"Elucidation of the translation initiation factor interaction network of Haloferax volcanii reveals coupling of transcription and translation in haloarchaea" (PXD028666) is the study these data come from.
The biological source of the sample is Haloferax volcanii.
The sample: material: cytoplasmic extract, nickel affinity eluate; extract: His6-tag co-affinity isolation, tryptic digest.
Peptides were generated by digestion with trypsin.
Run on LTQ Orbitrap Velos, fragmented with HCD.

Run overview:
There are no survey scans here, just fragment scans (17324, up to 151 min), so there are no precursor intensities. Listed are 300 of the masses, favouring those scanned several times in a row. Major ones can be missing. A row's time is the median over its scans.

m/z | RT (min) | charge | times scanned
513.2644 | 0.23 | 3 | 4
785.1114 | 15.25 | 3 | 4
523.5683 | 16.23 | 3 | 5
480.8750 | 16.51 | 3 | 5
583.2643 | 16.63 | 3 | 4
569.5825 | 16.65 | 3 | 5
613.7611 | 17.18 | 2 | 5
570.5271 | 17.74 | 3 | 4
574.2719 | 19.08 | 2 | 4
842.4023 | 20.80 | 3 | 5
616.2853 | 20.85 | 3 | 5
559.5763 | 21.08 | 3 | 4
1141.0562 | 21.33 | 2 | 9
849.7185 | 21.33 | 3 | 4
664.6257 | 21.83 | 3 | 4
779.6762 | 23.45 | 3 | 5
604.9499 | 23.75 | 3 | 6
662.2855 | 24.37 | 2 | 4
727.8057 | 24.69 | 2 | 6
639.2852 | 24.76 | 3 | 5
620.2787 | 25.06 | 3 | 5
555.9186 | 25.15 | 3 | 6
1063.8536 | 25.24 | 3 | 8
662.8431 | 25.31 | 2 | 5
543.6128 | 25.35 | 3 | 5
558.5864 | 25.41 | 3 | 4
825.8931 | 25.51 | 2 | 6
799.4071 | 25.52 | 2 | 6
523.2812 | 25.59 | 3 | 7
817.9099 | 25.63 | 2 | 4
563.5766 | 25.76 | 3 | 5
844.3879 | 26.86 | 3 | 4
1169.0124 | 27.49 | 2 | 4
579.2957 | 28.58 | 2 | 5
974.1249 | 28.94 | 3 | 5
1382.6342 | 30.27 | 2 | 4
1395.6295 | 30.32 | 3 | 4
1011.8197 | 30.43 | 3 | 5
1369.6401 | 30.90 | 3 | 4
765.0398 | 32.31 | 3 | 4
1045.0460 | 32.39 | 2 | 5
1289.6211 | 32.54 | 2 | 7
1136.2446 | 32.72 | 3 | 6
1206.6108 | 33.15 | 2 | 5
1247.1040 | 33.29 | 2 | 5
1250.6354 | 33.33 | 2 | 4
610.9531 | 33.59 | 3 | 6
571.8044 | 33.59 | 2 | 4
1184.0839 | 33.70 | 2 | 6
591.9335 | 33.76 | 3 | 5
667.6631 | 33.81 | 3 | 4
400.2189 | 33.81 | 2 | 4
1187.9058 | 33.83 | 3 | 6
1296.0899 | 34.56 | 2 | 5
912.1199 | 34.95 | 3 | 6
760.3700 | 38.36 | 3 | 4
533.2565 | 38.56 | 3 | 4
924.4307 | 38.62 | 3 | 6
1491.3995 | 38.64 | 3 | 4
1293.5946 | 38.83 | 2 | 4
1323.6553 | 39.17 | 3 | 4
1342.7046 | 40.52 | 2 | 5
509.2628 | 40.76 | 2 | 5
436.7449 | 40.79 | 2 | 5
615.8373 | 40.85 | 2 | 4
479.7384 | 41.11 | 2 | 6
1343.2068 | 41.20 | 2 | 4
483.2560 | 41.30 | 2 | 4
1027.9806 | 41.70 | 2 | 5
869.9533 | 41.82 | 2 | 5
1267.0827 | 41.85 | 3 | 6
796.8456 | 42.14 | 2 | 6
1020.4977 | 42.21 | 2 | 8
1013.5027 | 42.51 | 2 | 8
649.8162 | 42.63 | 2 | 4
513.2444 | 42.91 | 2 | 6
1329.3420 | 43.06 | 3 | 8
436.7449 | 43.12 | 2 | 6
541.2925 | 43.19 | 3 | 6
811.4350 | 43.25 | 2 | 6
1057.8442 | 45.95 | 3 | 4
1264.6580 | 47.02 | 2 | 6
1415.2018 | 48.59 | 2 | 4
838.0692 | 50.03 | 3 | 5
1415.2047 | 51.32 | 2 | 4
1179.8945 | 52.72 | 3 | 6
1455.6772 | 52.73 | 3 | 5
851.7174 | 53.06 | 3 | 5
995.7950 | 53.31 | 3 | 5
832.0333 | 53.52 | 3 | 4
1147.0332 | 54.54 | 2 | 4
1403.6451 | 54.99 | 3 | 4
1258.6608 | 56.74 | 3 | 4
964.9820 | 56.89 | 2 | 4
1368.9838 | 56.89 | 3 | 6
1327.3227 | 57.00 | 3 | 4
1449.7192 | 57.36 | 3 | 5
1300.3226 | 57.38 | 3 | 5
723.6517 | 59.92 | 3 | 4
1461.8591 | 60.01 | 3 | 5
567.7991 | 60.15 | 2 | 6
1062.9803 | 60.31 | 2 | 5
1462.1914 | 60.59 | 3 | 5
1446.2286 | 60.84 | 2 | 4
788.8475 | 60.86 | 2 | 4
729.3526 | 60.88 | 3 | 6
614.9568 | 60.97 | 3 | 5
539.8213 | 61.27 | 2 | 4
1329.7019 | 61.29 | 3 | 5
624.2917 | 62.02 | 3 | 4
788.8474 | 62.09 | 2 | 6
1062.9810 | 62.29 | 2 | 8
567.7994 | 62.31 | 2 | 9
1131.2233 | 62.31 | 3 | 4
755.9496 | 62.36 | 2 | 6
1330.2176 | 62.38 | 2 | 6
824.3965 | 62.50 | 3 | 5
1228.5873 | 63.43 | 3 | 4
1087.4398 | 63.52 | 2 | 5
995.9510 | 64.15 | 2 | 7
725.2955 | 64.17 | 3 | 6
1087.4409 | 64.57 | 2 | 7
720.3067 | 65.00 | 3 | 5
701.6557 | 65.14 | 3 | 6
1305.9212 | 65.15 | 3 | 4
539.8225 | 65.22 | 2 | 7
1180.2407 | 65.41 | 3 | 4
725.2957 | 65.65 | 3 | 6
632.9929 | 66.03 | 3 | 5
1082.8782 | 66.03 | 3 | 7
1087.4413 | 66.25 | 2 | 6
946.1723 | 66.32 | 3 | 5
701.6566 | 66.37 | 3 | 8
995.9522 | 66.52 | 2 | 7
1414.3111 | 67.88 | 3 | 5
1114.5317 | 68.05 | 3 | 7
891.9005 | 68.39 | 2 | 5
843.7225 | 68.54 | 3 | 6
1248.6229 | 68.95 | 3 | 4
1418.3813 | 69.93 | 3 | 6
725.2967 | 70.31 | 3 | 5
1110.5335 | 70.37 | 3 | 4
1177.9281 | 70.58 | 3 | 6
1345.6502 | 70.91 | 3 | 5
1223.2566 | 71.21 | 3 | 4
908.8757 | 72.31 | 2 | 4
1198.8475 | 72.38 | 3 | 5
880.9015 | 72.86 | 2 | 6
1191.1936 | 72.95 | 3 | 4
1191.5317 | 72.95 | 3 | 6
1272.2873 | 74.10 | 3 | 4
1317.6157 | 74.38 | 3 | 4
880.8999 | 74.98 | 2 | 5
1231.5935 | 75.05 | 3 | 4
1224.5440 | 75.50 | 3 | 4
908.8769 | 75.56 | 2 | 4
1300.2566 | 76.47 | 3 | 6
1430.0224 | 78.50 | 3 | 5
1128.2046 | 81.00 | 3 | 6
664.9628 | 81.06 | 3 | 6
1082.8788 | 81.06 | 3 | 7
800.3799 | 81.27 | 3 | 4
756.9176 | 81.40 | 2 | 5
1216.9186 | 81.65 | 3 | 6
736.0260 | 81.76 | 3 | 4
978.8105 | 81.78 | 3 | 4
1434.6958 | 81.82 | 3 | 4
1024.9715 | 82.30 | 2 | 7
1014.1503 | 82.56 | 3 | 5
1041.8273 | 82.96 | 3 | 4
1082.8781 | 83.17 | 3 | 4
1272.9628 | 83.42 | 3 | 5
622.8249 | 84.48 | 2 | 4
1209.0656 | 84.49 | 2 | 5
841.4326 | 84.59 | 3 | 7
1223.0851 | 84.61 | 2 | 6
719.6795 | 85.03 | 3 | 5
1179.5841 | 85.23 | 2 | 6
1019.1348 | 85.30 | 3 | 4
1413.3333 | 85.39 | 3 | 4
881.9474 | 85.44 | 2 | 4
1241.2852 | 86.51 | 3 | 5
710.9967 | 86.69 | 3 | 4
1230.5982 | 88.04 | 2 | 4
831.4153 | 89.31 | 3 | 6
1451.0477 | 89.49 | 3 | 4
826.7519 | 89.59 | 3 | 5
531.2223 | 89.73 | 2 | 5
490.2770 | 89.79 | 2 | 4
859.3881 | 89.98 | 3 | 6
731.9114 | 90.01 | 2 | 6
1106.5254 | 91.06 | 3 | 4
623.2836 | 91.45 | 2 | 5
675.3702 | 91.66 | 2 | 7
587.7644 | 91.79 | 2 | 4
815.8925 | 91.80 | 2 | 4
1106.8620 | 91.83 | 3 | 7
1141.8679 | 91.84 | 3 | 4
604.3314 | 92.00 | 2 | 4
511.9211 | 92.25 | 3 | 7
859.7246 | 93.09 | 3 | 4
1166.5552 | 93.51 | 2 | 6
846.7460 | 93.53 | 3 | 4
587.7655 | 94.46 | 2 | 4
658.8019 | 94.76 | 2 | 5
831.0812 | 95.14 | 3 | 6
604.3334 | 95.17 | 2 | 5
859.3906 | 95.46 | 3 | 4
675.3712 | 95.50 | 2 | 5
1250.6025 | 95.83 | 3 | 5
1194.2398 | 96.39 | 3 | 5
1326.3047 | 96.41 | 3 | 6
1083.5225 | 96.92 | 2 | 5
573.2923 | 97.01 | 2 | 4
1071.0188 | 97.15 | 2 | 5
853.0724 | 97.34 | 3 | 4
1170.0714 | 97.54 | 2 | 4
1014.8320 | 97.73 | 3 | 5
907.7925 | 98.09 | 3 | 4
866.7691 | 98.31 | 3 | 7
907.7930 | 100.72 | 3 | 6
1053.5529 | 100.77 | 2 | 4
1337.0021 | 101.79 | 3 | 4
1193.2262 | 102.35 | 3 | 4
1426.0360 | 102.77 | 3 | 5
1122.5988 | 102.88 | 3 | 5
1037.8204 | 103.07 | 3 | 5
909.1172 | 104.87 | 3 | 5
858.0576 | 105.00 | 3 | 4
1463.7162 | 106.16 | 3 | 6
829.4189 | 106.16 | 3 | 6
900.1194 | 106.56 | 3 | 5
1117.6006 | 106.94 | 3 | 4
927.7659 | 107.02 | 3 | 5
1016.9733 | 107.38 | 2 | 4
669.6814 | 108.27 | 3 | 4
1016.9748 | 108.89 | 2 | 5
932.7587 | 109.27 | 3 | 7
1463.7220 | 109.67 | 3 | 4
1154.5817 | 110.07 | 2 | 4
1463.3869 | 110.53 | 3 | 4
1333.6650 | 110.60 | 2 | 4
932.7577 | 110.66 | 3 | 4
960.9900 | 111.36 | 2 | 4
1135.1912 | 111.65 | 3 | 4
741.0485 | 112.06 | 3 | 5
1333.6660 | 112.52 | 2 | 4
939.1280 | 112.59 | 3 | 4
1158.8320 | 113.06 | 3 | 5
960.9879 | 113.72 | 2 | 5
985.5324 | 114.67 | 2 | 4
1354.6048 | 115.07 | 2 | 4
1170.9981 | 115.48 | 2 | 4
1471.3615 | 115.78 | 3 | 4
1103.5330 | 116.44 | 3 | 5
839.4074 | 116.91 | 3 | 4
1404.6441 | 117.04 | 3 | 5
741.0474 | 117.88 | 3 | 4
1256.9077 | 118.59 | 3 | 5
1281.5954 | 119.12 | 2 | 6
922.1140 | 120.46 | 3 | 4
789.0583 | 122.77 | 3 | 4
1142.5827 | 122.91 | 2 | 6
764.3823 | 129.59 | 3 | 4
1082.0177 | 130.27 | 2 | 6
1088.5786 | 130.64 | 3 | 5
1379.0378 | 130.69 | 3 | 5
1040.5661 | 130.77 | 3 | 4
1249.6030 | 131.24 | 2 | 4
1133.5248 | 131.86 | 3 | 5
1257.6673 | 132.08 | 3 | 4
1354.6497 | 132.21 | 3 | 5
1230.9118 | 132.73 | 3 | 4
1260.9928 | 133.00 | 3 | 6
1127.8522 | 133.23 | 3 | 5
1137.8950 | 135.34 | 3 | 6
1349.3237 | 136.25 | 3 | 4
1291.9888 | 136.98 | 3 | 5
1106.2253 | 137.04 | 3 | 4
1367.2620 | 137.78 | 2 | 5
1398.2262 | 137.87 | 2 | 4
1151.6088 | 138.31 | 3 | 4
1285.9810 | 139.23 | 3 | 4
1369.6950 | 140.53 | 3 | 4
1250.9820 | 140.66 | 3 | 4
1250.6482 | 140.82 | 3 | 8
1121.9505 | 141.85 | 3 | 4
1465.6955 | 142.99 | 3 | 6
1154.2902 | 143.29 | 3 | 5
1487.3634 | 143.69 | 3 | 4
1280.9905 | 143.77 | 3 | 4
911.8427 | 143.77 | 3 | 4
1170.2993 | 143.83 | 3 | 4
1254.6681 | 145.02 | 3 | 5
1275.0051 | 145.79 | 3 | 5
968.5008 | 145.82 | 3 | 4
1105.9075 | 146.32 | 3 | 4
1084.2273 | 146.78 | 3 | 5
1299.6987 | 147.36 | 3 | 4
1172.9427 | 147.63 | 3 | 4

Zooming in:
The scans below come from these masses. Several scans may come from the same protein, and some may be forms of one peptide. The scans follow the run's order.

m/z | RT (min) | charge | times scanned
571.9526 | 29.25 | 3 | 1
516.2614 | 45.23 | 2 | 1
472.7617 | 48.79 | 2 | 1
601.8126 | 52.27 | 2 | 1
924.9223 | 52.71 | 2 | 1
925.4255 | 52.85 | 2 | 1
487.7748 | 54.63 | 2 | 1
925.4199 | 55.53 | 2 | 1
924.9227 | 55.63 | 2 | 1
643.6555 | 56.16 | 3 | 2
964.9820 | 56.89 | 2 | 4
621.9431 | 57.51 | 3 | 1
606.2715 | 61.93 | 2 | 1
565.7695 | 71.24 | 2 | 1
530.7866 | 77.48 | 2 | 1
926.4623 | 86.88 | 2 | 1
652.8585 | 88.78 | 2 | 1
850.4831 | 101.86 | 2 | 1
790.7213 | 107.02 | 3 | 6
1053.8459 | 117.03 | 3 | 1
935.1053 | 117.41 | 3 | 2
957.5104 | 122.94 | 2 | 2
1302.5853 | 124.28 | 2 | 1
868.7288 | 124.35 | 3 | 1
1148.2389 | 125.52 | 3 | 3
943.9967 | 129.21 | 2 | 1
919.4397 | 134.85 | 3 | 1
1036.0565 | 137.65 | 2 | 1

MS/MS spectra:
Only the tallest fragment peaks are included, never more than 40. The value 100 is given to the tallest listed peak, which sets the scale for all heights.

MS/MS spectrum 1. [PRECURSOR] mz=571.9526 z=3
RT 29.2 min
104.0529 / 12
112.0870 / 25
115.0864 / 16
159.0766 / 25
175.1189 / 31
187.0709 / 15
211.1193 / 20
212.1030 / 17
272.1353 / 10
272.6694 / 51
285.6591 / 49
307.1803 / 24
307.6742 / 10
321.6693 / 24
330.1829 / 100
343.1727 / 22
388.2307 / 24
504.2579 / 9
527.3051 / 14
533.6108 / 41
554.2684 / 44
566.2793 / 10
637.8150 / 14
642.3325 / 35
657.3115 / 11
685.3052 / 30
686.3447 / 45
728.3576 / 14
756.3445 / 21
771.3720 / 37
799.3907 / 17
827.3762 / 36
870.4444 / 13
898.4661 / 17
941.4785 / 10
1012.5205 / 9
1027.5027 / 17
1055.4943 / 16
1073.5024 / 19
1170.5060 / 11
Peak identities: no ion series assigned
Ranked matches: none found

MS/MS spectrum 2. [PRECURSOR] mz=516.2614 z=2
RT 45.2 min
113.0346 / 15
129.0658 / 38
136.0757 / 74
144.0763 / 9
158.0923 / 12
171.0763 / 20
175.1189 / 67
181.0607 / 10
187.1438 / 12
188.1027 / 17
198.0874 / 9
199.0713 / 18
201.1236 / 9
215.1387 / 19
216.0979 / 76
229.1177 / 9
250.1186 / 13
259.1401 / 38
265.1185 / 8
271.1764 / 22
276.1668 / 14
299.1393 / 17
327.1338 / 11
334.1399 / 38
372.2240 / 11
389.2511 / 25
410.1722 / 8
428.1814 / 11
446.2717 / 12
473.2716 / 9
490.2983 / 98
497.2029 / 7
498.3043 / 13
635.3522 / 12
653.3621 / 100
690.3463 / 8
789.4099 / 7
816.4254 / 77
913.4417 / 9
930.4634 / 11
Peak identities:
- 136.0757: immonium Y
- 158.0923: y1-17
- 175.1189: y1
- 187.1438: int(TL-28)
- 188.1027: a2
- 198.0874: b2-18
- 199.0713: b2-17
- 215.1387: int(TL)
- 216.0979: b2
- 259.1401: y2-17
- 265.1185: int(YT)
- 276.1668: y2
- 299.1393: int(YY-28)
- 327.1338: int(YY)
- 372.2240: y3-17
- 389.2511: y3
- 410.1722: int(YYT-18)
- 428.1814: int(YYT)
- 473.2716: y4-17
- 490.2983: y4
- 635.3522: y5-18
- 653.3621: y5
- 816.4254: y6
- 913.4417: y7-17
- 930.4634: y7
Ranked matches:
1. TNYYTLTR (0.99)

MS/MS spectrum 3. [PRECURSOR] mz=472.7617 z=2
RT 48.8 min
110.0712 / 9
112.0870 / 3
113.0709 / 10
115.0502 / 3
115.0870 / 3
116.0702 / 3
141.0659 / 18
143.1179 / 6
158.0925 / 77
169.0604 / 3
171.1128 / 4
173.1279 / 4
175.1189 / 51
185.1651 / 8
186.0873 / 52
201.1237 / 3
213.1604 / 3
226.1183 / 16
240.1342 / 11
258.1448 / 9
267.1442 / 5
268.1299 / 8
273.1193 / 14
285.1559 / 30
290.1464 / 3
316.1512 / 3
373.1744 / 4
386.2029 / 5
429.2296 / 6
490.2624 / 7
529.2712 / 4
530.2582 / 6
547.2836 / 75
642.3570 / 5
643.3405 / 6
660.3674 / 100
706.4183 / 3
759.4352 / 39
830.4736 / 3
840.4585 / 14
Peak identities:
- 112.0870: immonium R-17
- 143.1179: int(AV-28)
- 158.0925: a2
- 169.0604: b2-17
- 171.1128: int(AV)
- 173.1279: int(SL-28)
- 175.1189: y1
- 185.1651: int(VL-28)
- 186.0873: b2
- 201.1237: int(SL)
- 213.1604: int(VL)
- 240.1342: int(LGS-18)
- 258.1448: int(LGS)
- 267.1442: b3-18
- 268.1299: b3-17
- 273.1193: y2-17
- 285.1559: b3
- 290.1464: y2
- 316.1512: int(SLD)
- 373.1744: int(GSLD)
- 386.2029: y3-17
- 490.2624: y4
- 529.2712: y5-18
- 530.2582: y5-17
- 547.2836: y5
- 642.3570: y6-18
- 643.3405: y6-17
- 660.3674: y6
- 759.4352: y7
- 830.4736: y8
Ranked matches:
1. NAVLGSLDR (0.99)

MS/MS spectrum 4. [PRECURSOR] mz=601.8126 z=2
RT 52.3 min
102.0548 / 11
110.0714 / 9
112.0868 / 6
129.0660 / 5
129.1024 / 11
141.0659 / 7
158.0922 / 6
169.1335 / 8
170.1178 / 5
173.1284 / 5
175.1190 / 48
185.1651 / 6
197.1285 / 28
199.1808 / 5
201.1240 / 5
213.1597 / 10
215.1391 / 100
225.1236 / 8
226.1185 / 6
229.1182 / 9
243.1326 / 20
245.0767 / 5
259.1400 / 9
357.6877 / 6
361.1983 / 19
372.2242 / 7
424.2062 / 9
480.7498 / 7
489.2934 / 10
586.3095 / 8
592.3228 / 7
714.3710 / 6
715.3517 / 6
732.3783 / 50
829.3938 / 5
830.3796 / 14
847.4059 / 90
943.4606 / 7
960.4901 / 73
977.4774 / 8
Peak identities:
- 102.0548: a1
- 112.0868: immonium R-17
- 158.0922: y1-17
- 175.1190: y1
- 201.1240: int(LD-28)
- 215.1391: a2
- 225.1236: b2-18
- 229.1182: int(LD)
- 243.1326: b2
- 245.0767: int(DE)
- 357.6877: y5-18^2
- 361.1983: y2
- 424.2062: y6^2
- 480.7498: y7^2
- 489.2934: y3
- 586.3095: y4-17
- 714.3710: y5-18
- 715.3517: y5-17
- 732.3783: y5
- 829.3938: y6-18
- 830.3796: y6-17
- 847.4059: y6
- 943.4606: y7-17
- 960.4901: y7
Ranked matches:
1. ELLDENKWR (0.99)

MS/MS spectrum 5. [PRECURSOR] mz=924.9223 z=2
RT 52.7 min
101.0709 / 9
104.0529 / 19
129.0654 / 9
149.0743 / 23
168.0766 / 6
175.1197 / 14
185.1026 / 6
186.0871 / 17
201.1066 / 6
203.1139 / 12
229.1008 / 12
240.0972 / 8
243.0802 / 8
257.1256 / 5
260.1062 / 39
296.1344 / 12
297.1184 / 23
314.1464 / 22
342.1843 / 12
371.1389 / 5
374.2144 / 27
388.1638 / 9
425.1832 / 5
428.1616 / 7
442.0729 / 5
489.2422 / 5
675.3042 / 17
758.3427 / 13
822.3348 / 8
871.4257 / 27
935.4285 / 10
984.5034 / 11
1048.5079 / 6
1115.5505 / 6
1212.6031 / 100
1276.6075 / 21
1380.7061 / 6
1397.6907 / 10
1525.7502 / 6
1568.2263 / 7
Peak identities:
- 101.0709: immonium Q
- 104.0529: immonium M
- 175.1197: y1
- 243.0802: b2-17
- 260.1062: b2
- 314.1464: int(QQG)
- 342.1843: int(PMI)
- 371.1389: b3-17
- 374.2144: y3
- 388.1638: b3
- 428.1616: b4-17
- 489.2422: y4
- 675.3042: y6
- 758.3427: y7-64
- 822.3348: y7
- 871.4257: y8-64
- 935.4285: y8
- 1048.5079: y9
- 1115.5505: y10-64
- 1212.6031: y11-64
- 1276.6075: y11
- 1397.6907: y13-64
- 1525.7502: y14-64
Ranked matches:
1. MQQGQPMIIM[Oxidation]GEDAQR (0.99)

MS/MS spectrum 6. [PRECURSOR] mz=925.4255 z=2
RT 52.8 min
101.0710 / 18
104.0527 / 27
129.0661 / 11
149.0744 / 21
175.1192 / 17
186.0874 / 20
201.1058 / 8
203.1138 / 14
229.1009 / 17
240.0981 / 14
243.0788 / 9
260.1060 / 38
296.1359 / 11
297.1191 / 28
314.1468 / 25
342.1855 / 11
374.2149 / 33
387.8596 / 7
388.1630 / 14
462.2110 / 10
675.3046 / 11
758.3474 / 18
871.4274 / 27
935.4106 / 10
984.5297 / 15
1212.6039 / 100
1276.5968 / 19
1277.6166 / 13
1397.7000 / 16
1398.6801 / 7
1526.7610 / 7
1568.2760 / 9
Peak identities:
- 101.0710: immonium Q
- 104.0527: immonium M
- 175.1192: y1
- 243.0788: b2-17
- 260.1060: b2
- 314.1468: int(QQG)
- 342.1855: int(PMI)
- 374.2149: y3
- 388.1630: b3
- 675.3046: y6
- 871.4274: y8-64
- 935.4106: y8
- 1212.6039: y11-64
- 1276.5968: y11
Ranked matches:
1. MQQGQPMIIM[Oxidation]GEDAQR with an M+1 precursor (0.80)
2. MQQGQPM[Oxidation]IIMGEDAQR with an M+1 precursor (0.05)
These differ only in where the modification sits.

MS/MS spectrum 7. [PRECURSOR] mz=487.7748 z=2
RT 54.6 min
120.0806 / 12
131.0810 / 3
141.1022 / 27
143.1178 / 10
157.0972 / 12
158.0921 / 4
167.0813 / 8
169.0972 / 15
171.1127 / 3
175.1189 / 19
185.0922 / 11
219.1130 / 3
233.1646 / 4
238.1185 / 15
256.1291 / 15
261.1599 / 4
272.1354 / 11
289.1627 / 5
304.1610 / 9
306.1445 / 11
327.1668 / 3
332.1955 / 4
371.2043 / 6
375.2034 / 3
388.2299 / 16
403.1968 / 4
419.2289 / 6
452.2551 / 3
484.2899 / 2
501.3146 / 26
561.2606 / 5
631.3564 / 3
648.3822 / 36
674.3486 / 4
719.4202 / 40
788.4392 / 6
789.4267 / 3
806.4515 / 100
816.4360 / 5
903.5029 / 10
Peak identities:
- 120.0806: immonium F
- 141.1022: a2
- 157.0972: int(PS-28)
- 158.0921: y1-17
- 167.0813: int(PS-18)
- 169.0972: b2
- 175.1189: y1
- 185.0922: int(PS)
- 219.1130: int(AF)
- 233.1646: int(FL-28)
- 238.1185: b3-18
- 256.1291: b3
- 261.1599: int(FL)
- 272.1354: y2-17
- 289.1627: y2
- 306.1445: int(SAF)
- 327.1668: b4
- 332.1955: int(AFL)
- 371.2043: y3-17
- 388.2299: y3
- 403.1968: int(PSAF)
- 419.2289: int(SAFL)
- 452.2551: y8^2
- 484.2899: y4-17
- 501.3146: y4
- 631.3564: y5-17
- 648.3822: y5
- 719.4202: y6
- 788.4392: y7-18
- 789.4267: y7-17
- 806.4515: y7
- 903.5029: y8
Ranked matches:
1. APSAFLVNR (0.99)

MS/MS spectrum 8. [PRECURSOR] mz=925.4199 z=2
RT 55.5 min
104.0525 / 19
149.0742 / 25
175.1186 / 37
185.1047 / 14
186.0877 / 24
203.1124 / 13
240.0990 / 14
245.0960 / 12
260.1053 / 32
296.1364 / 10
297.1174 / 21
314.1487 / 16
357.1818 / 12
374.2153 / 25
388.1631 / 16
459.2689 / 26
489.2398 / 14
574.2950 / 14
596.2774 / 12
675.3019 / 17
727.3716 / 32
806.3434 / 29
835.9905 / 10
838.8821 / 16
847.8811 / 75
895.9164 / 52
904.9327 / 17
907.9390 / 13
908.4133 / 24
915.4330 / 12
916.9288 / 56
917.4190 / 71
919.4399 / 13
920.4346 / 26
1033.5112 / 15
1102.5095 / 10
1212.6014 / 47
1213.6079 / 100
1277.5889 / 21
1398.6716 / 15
Peak identities:
- 104.0525: immonium M
- 175.1186: y1
- 260.1053: b2
- 374.2153: y3
- 388.1631: b3
- 489.2398: y4
- 675.3019: y6
- 806.3434: y7
- 1212.6014: y11-64
- 1213.6079: y11-64+i
Ranked matches:
1. MQQGQPM[Oxidation]IIMGEDAQR with an M+1 precursor (0.70)
2. MQQGQ[Deamidated]PM[Oxidation]IIMGEDAQR (0.15)
The extra dalton could be deamidation or an isotope peak.

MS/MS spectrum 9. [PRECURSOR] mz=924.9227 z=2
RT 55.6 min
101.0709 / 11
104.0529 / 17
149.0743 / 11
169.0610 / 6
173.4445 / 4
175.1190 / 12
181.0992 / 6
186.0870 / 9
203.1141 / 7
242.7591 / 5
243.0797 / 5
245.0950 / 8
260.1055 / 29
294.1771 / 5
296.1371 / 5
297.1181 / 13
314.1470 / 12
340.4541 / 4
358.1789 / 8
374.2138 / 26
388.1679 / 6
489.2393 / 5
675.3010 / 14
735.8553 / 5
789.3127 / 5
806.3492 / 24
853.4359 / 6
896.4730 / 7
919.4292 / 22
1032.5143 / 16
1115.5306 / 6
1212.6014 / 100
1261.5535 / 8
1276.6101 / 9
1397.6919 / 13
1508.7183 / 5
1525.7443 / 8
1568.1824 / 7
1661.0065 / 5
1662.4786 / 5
Same precursor as scan 5, but 3 min later. A modification may sit on another residue here, which would move the fragments between the two sites. Shared peaks include scan 5's b2, b3, y1, y3, y4, y6 and y11.
Peak identities:
- 101.0709: immonium Q
- 104.0529: immonium M
- 175.1190: y1
- 243.0797: b2-17
- 260.1055: b2
- 314.1470: int(QQG)
- 358.1789: int(PM[Oxidation]I)
- 374.2138: y3
- 388.1679: b3
- 489.2393: y4
- 675.3010: y6
- 789.3127: y7-17
- 806.3492: y7
- 919.4292: y8
- 1032.5143: y9
- 1212.6014: y11-64
- 1276.6101: y11
- 1397.6919: y13-64
- 1525.7443: y14-64
Ranked matches:
1. MQQGQPM[Oxidation]IIMGEDAQR (0.99)

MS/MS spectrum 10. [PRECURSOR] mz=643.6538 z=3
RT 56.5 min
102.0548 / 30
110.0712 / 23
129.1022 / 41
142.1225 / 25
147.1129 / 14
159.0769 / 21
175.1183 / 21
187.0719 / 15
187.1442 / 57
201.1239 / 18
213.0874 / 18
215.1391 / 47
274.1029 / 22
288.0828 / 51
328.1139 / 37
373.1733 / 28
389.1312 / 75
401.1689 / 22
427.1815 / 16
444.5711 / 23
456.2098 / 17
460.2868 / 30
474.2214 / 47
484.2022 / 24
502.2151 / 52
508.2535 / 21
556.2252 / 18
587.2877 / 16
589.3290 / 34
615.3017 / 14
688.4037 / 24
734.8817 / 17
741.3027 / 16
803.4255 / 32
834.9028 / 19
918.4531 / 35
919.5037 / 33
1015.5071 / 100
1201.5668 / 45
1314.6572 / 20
Peak identities:
- 102.0548: immonium E
- 129.1022: y1-18
- 147.1129: y1
- 159.0769: int(TG)
- 187.0719: int(GE)
- 187.1442: a2
- 213.0874: int(PD)
- 215.1391: b2
- 274.1029: int(TGD)
- 288.0828: int(GDD)
- 328.1139: int(PDD)
- 389.1312: int(TGDD)
- 401.1689: int(GDDI)
- 427.1815: int(PDDV)
- 460.2868: y4
- 474.2214: a5
- 484.2022: b5-18
- 502.2151: b5
- 508.2535: y9^2
- 556.2252: int(PDDVE)
- 589.3290: y5
- 615.3017: b6
- 688.4037: y6
- 803.4255: y7
- 918.4531: y8
- 1015.5071: y9
- 1201.5668: y11
- 1314.6572: y12
Ranked matches:
1. ITGDDIIGEPDDVENAKK (0.99)

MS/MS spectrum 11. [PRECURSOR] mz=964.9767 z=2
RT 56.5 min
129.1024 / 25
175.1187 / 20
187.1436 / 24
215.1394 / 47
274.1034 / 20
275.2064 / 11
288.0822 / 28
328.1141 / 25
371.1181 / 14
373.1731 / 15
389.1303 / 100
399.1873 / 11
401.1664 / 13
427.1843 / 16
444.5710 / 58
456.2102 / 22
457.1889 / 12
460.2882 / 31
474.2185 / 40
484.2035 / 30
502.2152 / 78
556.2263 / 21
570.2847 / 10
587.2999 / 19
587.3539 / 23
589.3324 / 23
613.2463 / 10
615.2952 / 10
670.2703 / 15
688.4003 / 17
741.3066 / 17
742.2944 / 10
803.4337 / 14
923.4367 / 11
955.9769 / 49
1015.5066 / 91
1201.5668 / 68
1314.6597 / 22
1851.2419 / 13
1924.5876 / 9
The same neutral mass as scan 10, at another charge and at about the same time. The peaks in common include that scan's b6, y4, y5, y6, y7, y9, y11 and y12.
Peak identities:
- 129.1024: y1-18
- 187.1436: a2
- 215.1394: b2
- 274.1034: int(TGD)
- 275.2064: y2
- 288.0822: int(GDD)
- 328.1141: int(PDD)
- 389.1303: int(TGDD)
- 401.1664: int(GDDI)
- 427.1843: int(PDDV)
- 460.2882: y4
- 474.2185: a5
- 484.2035: b5-18
- 502.2152: b5
- 556.2263: int(PDDVE)
- 589.3324: y5
- 615.2952: b6
- 670.2703: int(PDDVEN)
- 688.4003: y6
- 803.4337: y7
- 955.9769: parent-18^2
- 1015.5066: y9
- 1201.5668: y11
- 1314.6597: y12
Ranked matches:
1. ITGDDIIGEPDDVENAKK (0.99)

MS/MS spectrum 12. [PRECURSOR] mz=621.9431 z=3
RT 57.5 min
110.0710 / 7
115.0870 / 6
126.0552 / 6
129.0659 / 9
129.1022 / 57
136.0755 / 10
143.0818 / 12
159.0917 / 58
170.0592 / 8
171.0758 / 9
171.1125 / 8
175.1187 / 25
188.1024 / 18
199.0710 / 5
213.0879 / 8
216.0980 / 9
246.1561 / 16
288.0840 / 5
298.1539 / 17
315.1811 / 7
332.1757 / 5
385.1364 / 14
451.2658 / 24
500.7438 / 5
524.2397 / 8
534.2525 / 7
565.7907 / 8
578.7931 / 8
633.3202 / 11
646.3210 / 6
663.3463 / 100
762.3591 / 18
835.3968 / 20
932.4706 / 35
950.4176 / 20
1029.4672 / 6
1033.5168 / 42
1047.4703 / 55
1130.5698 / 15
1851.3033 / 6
Peak identities:
- 136.0755: immonium Y
- 159.0917: immonium W
- 175.1187: y1
- 188.1024: a2
- 199.0710: b2-17
- 213.0879: int(PN[Deamidated])
- 216.0980: b2
- 288.0840: int(DGD)
- 315.1811: int(WK)
- 332.1757: y5^2
- 385.1364: int(PN[Deamidated]GD)
- 451.2658: y3
- 524.2397: y9^2
- 646.3210: y5-17
- 663.3463: y5
- 835.3968: y7
- 950.4176: y8
- 1029.4672: y9-18
- 1047.4703: y9
Ranked matches:
1. NTDGDWKPN[Deamidated]GDPDYLR (0.90)

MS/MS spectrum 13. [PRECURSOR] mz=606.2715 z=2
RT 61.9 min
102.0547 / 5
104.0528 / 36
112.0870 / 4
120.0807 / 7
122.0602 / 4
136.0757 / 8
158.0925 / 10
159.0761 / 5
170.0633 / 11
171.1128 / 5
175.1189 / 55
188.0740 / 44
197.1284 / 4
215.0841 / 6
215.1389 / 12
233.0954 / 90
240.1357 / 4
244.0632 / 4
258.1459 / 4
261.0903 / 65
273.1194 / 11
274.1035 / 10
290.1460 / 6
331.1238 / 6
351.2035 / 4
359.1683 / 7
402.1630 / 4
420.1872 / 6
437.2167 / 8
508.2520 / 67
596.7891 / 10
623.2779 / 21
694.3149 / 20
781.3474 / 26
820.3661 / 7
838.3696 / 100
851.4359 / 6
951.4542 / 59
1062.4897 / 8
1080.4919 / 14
Peak identities:
- 102.0547: immonium E
- 104.0528: immonium M
- 112.0870: immonium R-17
- 120.0807: immonium F
- 158.0925: y1-17
- 159.0761: int(SA)
- 171.1128: int(LG)
- 175.1189: y1
- 233.0954: a2
- 240.1357: int(LGS-18)
- 258.1459: int(LGS)
- 261.0903: b2
- 273.1194: y2-17
- 274.1035: int(SAD)
- 290.1460: y2
- 331.1238: int(GSAD)
- 420.1872: y3-17
- 437.2167: y3
- 508.2520: y4
- 623.2779: y5
- 694.3149: y6
- 781.3474: y7
- 820.3661: y8-18
- 838.3696: y8
- 951.4542: y9
- 1062.4897: y10-18
- 1080.4919: y10
Ranked matches:
1. MELGSADAFDR (0.99)

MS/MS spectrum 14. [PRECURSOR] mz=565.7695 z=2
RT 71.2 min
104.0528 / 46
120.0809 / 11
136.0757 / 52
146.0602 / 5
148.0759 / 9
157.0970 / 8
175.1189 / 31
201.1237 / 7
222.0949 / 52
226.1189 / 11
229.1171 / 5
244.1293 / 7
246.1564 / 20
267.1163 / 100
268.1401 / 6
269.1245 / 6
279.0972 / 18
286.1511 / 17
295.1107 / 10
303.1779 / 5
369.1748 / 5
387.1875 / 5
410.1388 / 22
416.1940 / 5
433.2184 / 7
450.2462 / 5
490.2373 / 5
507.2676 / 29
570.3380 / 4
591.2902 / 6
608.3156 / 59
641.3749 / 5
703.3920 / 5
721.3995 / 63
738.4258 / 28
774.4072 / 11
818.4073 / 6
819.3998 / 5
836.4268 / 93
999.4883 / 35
Peak identities:
- 104.0528: immonium M
- 120.0809: immonium F
- 136.0757: immonium Y
- 175.1189: y1
- 201.1237: int(DL-28)
- 229.1171: int(DL)
- 267.1163: a2
- 279.0972: int(YD)
- 286.1511: y2-17
- 295.1107: b2
- 303.1779: y2
- 387.1875: int(DLTG)
- 410.1388: b3
- 433.2184: y3-17
- 450.2462: y3
- 490.2373: y4-17
- 507.2676: y4
- 591.2902: y5-17
- 608.3156: y5
- 703.3920: y6-18
- 721.3995: y6
- 819.3998: y7-17
- 836.4268: y7
- 999.4883: y8
Ranked matches:
1. MYDLTGFQR (0.99)

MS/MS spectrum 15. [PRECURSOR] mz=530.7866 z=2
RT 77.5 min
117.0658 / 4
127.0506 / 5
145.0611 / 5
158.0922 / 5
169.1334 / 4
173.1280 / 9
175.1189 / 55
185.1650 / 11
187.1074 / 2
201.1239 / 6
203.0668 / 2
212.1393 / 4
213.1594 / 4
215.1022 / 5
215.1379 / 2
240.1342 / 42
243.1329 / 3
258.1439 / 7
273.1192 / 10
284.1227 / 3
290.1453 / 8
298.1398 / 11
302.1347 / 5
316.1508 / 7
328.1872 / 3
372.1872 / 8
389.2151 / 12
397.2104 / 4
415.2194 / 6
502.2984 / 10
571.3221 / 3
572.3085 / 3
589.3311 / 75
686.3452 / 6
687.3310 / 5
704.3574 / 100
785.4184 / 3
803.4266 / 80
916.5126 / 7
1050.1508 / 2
Peak identities:
- 117.0658: a2
- 127.0506: b2-18
- 145.0611: b2
- 158.0922: y1-17
- 173.1280: int(SI-28)
- 175.1189: y1
- 185.1650: int(IV-28)
- 187.1074: int(VD-28)
- 201.1239: int(SI)
- 203.0668: int(DS)
- 213.1594: int(IV)
- 215.1022: int(VD)
- 240.1342: b3-18
- 258.1439: b3
- 273.1192: y2-17
- 284.1227: int(VDS-18)
- 290.1453: y2
- 298.1398: int(DSL-18)
- 302.1347: int(VDS)
- 316.1508: int(DSL)
- 328.1872: int(IVD)
- 372.1872: y3-17
- 389.2151: y3
- 415.2194: int(SIVD)
- 502.2984: y4
- 571.3221: y5-18
- 572.3085: y5-17
- 589.3311: y5
- 686.3452: y6-18
- 687.3310: y6-17
- 704.3574: y6
- 785.4184: y7-18
- 803.4266: y7
- 916.5126: y8
Ranked matches:
1. GSIVDSLVDR (0.99)

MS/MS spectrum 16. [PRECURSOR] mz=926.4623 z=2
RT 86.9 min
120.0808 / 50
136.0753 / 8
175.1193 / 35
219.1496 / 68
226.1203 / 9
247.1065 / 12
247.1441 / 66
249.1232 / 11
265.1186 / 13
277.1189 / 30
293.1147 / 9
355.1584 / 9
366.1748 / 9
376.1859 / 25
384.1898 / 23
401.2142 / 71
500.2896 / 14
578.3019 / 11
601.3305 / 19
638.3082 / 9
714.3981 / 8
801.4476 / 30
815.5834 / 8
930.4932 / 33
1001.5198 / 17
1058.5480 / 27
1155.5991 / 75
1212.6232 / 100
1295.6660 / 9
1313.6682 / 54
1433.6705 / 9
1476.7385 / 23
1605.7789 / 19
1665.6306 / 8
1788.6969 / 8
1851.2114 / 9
Peak identities:
- 120.0808: immonium F
- 136.0753: immonium Y
- 175.1193: y1
- 219.1496: a2
- 226.1203: int(PGA)
- 247.1065: int(YT-18)
- 247.1441: b2
- 249.1232: int(FE-28)
- 265.1186: int(YT)
- 277.1189: int(FE)
- 293.1147: int(EY)
- 355.1584: int(PGAE)
- 376.1859: b3
- 384.1898: y3-17
- 401.2142: y3
- 578.3019: y11^2
- 601.3305: y5
- 801.4476: y7
- 930.4932: y8
- 1001.5198: y9
- 1058.5480: y10
- 1155.5991: y11
- 1212.6232: y12
- 1295.6660: y13-18
- 1313.6682: y13
- 1476.7385: y14
- 1605.7789: y15
Ranked matches:
1. VFEYTGPGAESLTVPER (0.99)

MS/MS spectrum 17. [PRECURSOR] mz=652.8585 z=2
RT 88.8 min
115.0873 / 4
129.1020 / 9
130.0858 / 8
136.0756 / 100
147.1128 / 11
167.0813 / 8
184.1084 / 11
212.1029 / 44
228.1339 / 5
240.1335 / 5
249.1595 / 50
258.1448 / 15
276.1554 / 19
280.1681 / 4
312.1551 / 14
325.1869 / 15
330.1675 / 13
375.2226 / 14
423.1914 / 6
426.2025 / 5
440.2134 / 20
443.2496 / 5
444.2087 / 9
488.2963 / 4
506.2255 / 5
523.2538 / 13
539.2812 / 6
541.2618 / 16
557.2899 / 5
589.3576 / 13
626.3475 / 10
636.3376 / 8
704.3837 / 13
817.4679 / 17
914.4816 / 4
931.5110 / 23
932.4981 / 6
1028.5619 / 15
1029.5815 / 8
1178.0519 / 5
Peak identities:
- 129.1020: y1-18
- 130.0858: y1-17
- 136.0756: immonium Y
- 147.1128: y1
- 184.1084: int(PN-28)
- 212.1029: int(PN)
- 228.1339: int(NL)
- 249.1595: a2
- 258.1448: y2-18
- 276.1554: y2
- 312.1551: int(LDT-18)
- 325.1869: int(PNL)
- 330.1675: int(LDT)
- 375.2226: y3
- 440.2134: int(PNLD)
- 443.2496: int(LDTL)
- 444.2087: int(NLDT)
- 541.2618: int(PNLDT)
- 589.3576: y5
- 704.3837: y6
- 817.4679: y7
- 914.4816: y8-17
- 931.5110: y8
- 1028.5619: y9
Ranked matches:
1. LYPNLDTLVEK (0.99)

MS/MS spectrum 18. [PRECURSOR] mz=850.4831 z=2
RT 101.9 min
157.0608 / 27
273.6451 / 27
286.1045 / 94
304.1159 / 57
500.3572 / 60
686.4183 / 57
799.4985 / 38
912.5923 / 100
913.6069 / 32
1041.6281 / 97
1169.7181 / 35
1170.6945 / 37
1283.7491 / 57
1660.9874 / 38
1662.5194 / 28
Peak identities:
- 157.0608: b2-18
- 286.1045: b3-18
- 304.1159: b3
- 500.3572: y4
- 686.4183: y6
- 799.4985: y7
- 912.5923: y8
- 1041.6281: y9
- 1169.7181: y10
- 1283.7491: y11
Ranked matches:
1. SSELNKELLADLIVR (0.99)

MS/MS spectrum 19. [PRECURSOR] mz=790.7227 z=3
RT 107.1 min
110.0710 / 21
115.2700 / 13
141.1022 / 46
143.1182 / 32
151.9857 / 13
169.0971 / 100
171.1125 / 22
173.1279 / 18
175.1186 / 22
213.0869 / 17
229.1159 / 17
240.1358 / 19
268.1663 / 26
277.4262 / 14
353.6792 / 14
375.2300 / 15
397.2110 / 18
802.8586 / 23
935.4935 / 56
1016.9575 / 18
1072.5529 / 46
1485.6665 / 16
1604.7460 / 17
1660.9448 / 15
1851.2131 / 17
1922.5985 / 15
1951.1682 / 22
Peak identities: no ion series assigned
Ranked matches: unidentified

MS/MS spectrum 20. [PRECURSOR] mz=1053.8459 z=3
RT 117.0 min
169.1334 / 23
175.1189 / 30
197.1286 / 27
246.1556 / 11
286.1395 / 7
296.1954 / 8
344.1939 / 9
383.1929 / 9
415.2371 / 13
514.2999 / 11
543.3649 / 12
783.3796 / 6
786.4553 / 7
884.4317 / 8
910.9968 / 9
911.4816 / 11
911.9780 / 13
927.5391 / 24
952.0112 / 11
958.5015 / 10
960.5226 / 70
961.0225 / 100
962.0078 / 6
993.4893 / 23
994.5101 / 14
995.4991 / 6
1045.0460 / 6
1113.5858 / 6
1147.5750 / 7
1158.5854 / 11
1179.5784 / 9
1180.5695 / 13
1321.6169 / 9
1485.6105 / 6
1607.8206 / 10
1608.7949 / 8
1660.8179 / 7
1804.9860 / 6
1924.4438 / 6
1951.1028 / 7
Peak identities:
- 175.1189: y1
- 383.1929: b8-18^2
- 543.3649: y5
- 783.3796: b8
- 786.4553: y7
- 884.4317: b9
- 958.5015: y9
- 1158.5854: y11
- 1180.5695: y22-17^2
- 1660.8179: y15-17
Ranked matches:
1. IHGFDAAATPTVSDVVEQYAEGDQDGVLVR (0.90)

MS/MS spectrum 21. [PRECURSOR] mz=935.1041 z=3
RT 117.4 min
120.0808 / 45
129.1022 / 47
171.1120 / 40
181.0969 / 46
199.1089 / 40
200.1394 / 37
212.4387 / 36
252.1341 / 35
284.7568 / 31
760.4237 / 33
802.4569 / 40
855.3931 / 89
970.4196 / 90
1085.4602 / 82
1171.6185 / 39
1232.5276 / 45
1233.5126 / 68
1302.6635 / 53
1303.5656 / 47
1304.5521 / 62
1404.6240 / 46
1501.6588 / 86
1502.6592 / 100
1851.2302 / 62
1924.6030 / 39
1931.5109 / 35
Peak identities:
- 120.0808: immonium F
- 171.1120: int(PT-28)
- 181.0969: int(PT-18)
- 199.1089: int(PT)
- 200.1394: b2
- 802.4569: b7
- 855.3931: y6
- 970.4196: y7
- 1085.4602: y8
- 1171.6185: b11
- 1232.5276: y9
- 1302.6635: b12
- 1303.5656: y10
- 1404.6240: y11
- 1501.6588: y12
- 1502.6592: y12+i
Ranked matches:
1. AKVFENLPNTGMPTAFDDFEEFQR (0.90)

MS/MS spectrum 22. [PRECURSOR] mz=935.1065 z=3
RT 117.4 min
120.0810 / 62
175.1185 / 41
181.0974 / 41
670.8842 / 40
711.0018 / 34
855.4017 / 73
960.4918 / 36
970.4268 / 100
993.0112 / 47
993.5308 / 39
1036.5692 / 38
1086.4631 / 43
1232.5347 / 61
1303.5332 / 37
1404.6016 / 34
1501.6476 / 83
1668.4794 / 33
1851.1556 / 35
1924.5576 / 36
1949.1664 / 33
The same precursor as scan 21 and at about the same time. The peaks in common include scan 21's y6, y7, y9, y11 and y12.
Peak identities:
- 120.0810: immonium F
- 175.1185: y1
- 855.4017: y6
- 970.4268: y7
- 1232.5347: y9
- 1303.5332: y10
- 1404.6016: y11
- 1501.6476: y12
Ranked matches:
1. AKVFENLPNTGMPTAFDDFEEFQR (0.90)

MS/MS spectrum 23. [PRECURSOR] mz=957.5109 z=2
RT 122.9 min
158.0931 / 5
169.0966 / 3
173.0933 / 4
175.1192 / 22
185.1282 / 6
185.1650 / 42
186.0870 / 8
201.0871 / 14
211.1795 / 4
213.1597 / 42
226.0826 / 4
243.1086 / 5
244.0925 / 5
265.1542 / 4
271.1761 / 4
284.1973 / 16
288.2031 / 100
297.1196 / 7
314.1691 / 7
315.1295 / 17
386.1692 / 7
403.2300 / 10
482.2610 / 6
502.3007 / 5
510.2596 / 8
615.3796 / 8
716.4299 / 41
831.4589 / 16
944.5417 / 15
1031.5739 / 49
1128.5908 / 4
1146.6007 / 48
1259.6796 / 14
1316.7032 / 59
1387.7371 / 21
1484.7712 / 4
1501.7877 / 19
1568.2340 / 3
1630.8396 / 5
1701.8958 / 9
Peak identities:
- 158.0931: y1-17
- 173.0933: int(AE-28)
- 175.1192: y1
- 185.1282: int(LA)
- 185.1650: a2
- 186.0870: int(NA)
- 201.0871: int(AE)
- 213.1597: b2
- 226.0826: int(EN-18)
- 243.1086: int(NAG)
- 244.0925: int(EN)
- 271.1761: y2-17
- 284.1973: b3
- 288.2031: y2
- 297.1196: int(AEN-18)
- 314.1691: int(LAE)
- 315.1295: int(AEN)
- 386.1692: int(AENA)
- 403.2300: y3
- 502.3007: y4
- 510.2596: b5-17
- 615.3796: y5
- 716.4299: y6
- 831.4589: y7
- 944.5417: y8
- 1031.5739: y9
- 1128.5908: y10-18
- 1146.6007: y10
- 1259.6796: y11
- 1316.7032: y12
- 1387.7371: y13
- 1484.7712: y14-17
- 1501.7877: y14
- 1630.8396: y15
Ranked matches:
1. VLAENAGLDSIDTLVDLR (0.99)

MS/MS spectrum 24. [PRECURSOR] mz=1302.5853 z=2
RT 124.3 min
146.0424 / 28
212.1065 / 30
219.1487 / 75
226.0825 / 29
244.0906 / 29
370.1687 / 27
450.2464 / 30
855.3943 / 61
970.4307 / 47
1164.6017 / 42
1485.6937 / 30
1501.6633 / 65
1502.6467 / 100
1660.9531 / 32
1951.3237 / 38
Against scan 21, the neutral mass is about 199.13 Da lighter. Recurring here: scan 21's y6, y7 and y12.
Peak identities:
- 219.1487: a2
- 226.0825: int(EN-18)
- 244.0906: int(EN)
- 450.2464: y3
- 855.3943: y6
- 970.4307: y7
- 1501.6633: y12
Ranked matches:
1. VFENLPNTGMPTAFDDFEEFQR (0.60)

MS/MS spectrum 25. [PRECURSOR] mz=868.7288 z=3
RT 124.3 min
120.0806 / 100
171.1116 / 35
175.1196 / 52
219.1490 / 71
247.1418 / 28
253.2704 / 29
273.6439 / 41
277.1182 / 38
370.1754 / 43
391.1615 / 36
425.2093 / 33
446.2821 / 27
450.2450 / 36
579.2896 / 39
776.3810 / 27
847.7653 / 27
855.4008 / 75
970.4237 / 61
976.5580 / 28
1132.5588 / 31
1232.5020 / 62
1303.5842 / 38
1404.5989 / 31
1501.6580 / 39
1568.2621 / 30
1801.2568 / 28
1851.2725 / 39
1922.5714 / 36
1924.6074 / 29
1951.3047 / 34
Relative to scan 21, this peptide measures about 199.13 Da lighter. Shared peaks include that scan's y6, y7, y9, y10, y11 and y12.
Peak identities:
- 120.0806: immonium F
- 175.1196: y1
- 219.1490: a2
- 247.1418: b2
- 277.1182: int(FE)
- 391.1615: int(FEN)
- 450.2450: y3
- 579.2896: y4
- 855.4008: y6
- 970.4237: y7
- 1232.5020: y9
- 1303.5842: y10
- 1404.5989: y11
- 1501.6580: y12
Ranked matches:
1. VFENLPNTGMPTAFDDFEEFQR (0.90)

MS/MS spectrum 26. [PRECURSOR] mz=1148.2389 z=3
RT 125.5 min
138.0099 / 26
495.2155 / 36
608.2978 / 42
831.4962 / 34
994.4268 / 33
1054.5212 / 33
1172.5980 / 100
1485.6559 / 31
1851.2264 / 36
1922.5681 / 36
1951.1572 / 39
Peak identities:
- 495.2155: b4
- 608.2978: b5
- 1172.5980: y12
Ranked matches:
1. LDHELFQFTIETQTPLIEDPDEAGAAVSTVR (0.60)

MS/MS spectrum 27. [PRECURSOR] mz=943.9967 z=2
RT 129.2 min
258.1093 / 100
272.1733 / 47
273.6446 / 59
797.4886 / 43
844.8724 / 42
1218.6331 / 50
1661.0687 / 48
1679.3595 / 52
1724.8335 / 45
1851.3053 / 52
Peak identities:
- 258.1093: b2
- 272.1733: y2
- 797.4886: y7
Ranked matches:
1. EQLAVEAYADALELVPR (0.60)

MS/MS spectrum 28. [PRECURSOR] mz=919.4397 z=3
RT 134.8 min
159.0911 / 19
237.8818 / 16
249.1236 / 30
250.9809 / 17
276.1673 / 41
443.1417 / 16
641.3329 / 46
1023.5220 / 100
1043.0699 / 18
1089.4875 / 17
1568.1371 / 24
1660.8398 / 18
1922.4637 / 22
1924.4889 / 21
Peak identities:
- 159.0911: immonium W
- 249.1236: a2
- 276.1673: y2
- 641.3329: y5
- 1023.5220: y9
Ranked matches:
1. EFTEEVVEWLADEGVPAVDHLDTR (0.60)

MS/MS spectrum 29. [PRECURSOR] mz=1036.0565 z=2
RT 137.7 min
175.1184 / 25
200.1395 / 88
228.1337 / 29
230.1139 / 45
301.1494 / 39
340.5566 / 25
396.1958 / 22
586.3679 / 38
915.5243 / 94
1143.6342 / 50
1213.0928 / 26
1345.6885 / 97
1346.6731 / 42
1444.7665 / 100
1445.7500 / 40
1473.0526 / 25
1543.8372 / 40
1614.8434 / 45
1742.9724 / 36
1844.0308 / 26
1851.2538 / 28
Peak identities:
- 175.1184: y1
- 200.1395: a2
- 228.1337: b2
- 230.1139: int(TGA)
- 301.1494: int(TGAA)
- 586.3679: y6
- 915.5243: y9
- 1143.6342: y11
- 1345.6885: y13
- 1444.7665: y14
- 1543.8372: y15
- 1614.8434: y16
Ranked matches:
1. NITGAAVVSDLDSIEAAVLGR (0.90)

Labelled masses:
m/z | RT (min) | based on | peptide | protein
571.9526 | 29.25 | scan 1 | not assigned | -
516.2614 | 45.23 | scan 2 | TNYYTLTR | Helix-turn-helix transcriptional regulator (A0A558GBW2)
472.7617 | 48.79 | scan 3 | NAVLGSLDR | Aldo/keto reductase (A0A8T5C2H6)
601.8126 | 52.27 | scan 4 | ELLDENKWR | gshA
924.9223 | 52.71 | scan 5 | MQQGQPMIIM[Oxidation]GEDAQR | cct2
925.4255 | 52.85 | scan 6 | MQQGQPMIIM[Oxidation]GEDAQR with an M+1 precursor (site uncertain) | cct2
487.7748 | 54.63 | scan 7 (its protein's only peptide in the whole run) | APSAFLVNR | rnz (rests on one peptide)
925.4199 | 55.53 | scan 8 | MQQGQPM[Oxidation]IIMGEDAQR with an M+1 precursor (uncertain) | cct2
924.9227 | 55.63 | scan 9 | MQQGQPM[Oxidation]IIMGEDAQR | cct2
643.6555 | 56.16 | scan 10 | ITGDDIIGEPDDVENAKK | Aldo/keto reductase (A0A8T5C2H6)
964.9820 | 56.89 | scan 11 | ITGDDIIGEPDDVENAKK | Aldo/keto reductase (A0A8T5C2H6)
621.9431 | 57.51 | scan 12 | NTDGDWKPN[Deamidated]GDPDYLR | Aldo/keto reductase (A0A8T5C2H6)
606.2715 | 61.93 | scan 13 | MELGSADAFDR | gshA
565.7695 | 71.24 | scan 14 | MYDLTGFQR | Helix-turn-helix transcriptional regulator (A0A558GBW2)
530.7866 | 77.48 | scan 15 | GSIVDSLVDR | carA
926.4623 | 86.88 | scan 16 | VFEYTGPGAESLTVPER | Aconitate hydratase (A0A8T5CD12)
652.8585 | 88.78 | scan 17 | LYPNLDTLVEK | Helix-turn-helix transcriptional regulator (A0A558GBW2)
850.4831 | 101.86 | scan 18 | SSELNKELLADLIVR | cct2
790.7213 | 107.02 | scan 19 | not assigned | -
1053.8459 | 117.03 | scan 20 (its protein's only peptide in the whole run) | IHGFDAAATPTVSDVVEQYAEGDQDGVLVR | Sensor box protein (D4GPK3) (rests on one peptide)
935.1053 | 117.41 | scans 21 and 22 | AKVFENLPNTGMPTAFDDFEEFQR | gshA
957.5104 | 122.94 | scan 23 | VLAENAGLDSIDTLVDLR | cct2
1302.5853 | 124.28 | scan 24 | VFENLPNTGMPTAFDDFEEFQR (uncertain) | gshA, if the peptide is right
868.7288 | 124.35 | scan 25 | VFENLPNTGMPTAFDDFEEFQR | gshA
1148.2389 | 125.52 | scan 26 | LDHELFQFTIETQTPLIEDPDEAGAAVSTVR (uncertain) | gshA, if the peptide is right
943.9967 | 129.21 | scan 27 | EQLAVEAYADALELVPR (uncertain) | cct2, if the peptide is right
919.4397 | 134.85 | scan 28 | EFTEEVVEWLADEGVPAVDHLDTR (uncertain) | carA, if the peptide is right
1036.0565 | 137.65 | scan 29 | NITGAAVVSDLDSIEAAVLGR | cct2

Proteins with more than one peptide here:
- Scans 2, 14 and 17: 3 peptides of Helix-turn-helix transcriptional regulator (FQA18_07410, A0A558GBW2). These scans cover residues 1-9, 43-53 and 65-72 of its 95 residues.
- Scans 3, 10, 11 and 12: 3 peptides of Aldo/keto reductase (JK351_10280, A0A8T5C2H6). These scans cover residues 28-45 and 95-119 of its 281 residues.
- Scans 4, 13, 21, 22 and 25: 4 peptides of Glutamate--cysteine ligase (gshA, D4GZN2). These scans cover residues 1-11, 184-207 and 281-289 of its 358 residues. Scans 24 and 26 may belong here too.
- Scans 5, 6, 8, 9, 18, 23 and 29: 4 peptides of Thermosome subunit 2 (cct2, O30560). These scans cover residues 5-20, 168-182, 329-349 and 451-468 of its 557 residues. Scan 27 may belong here too.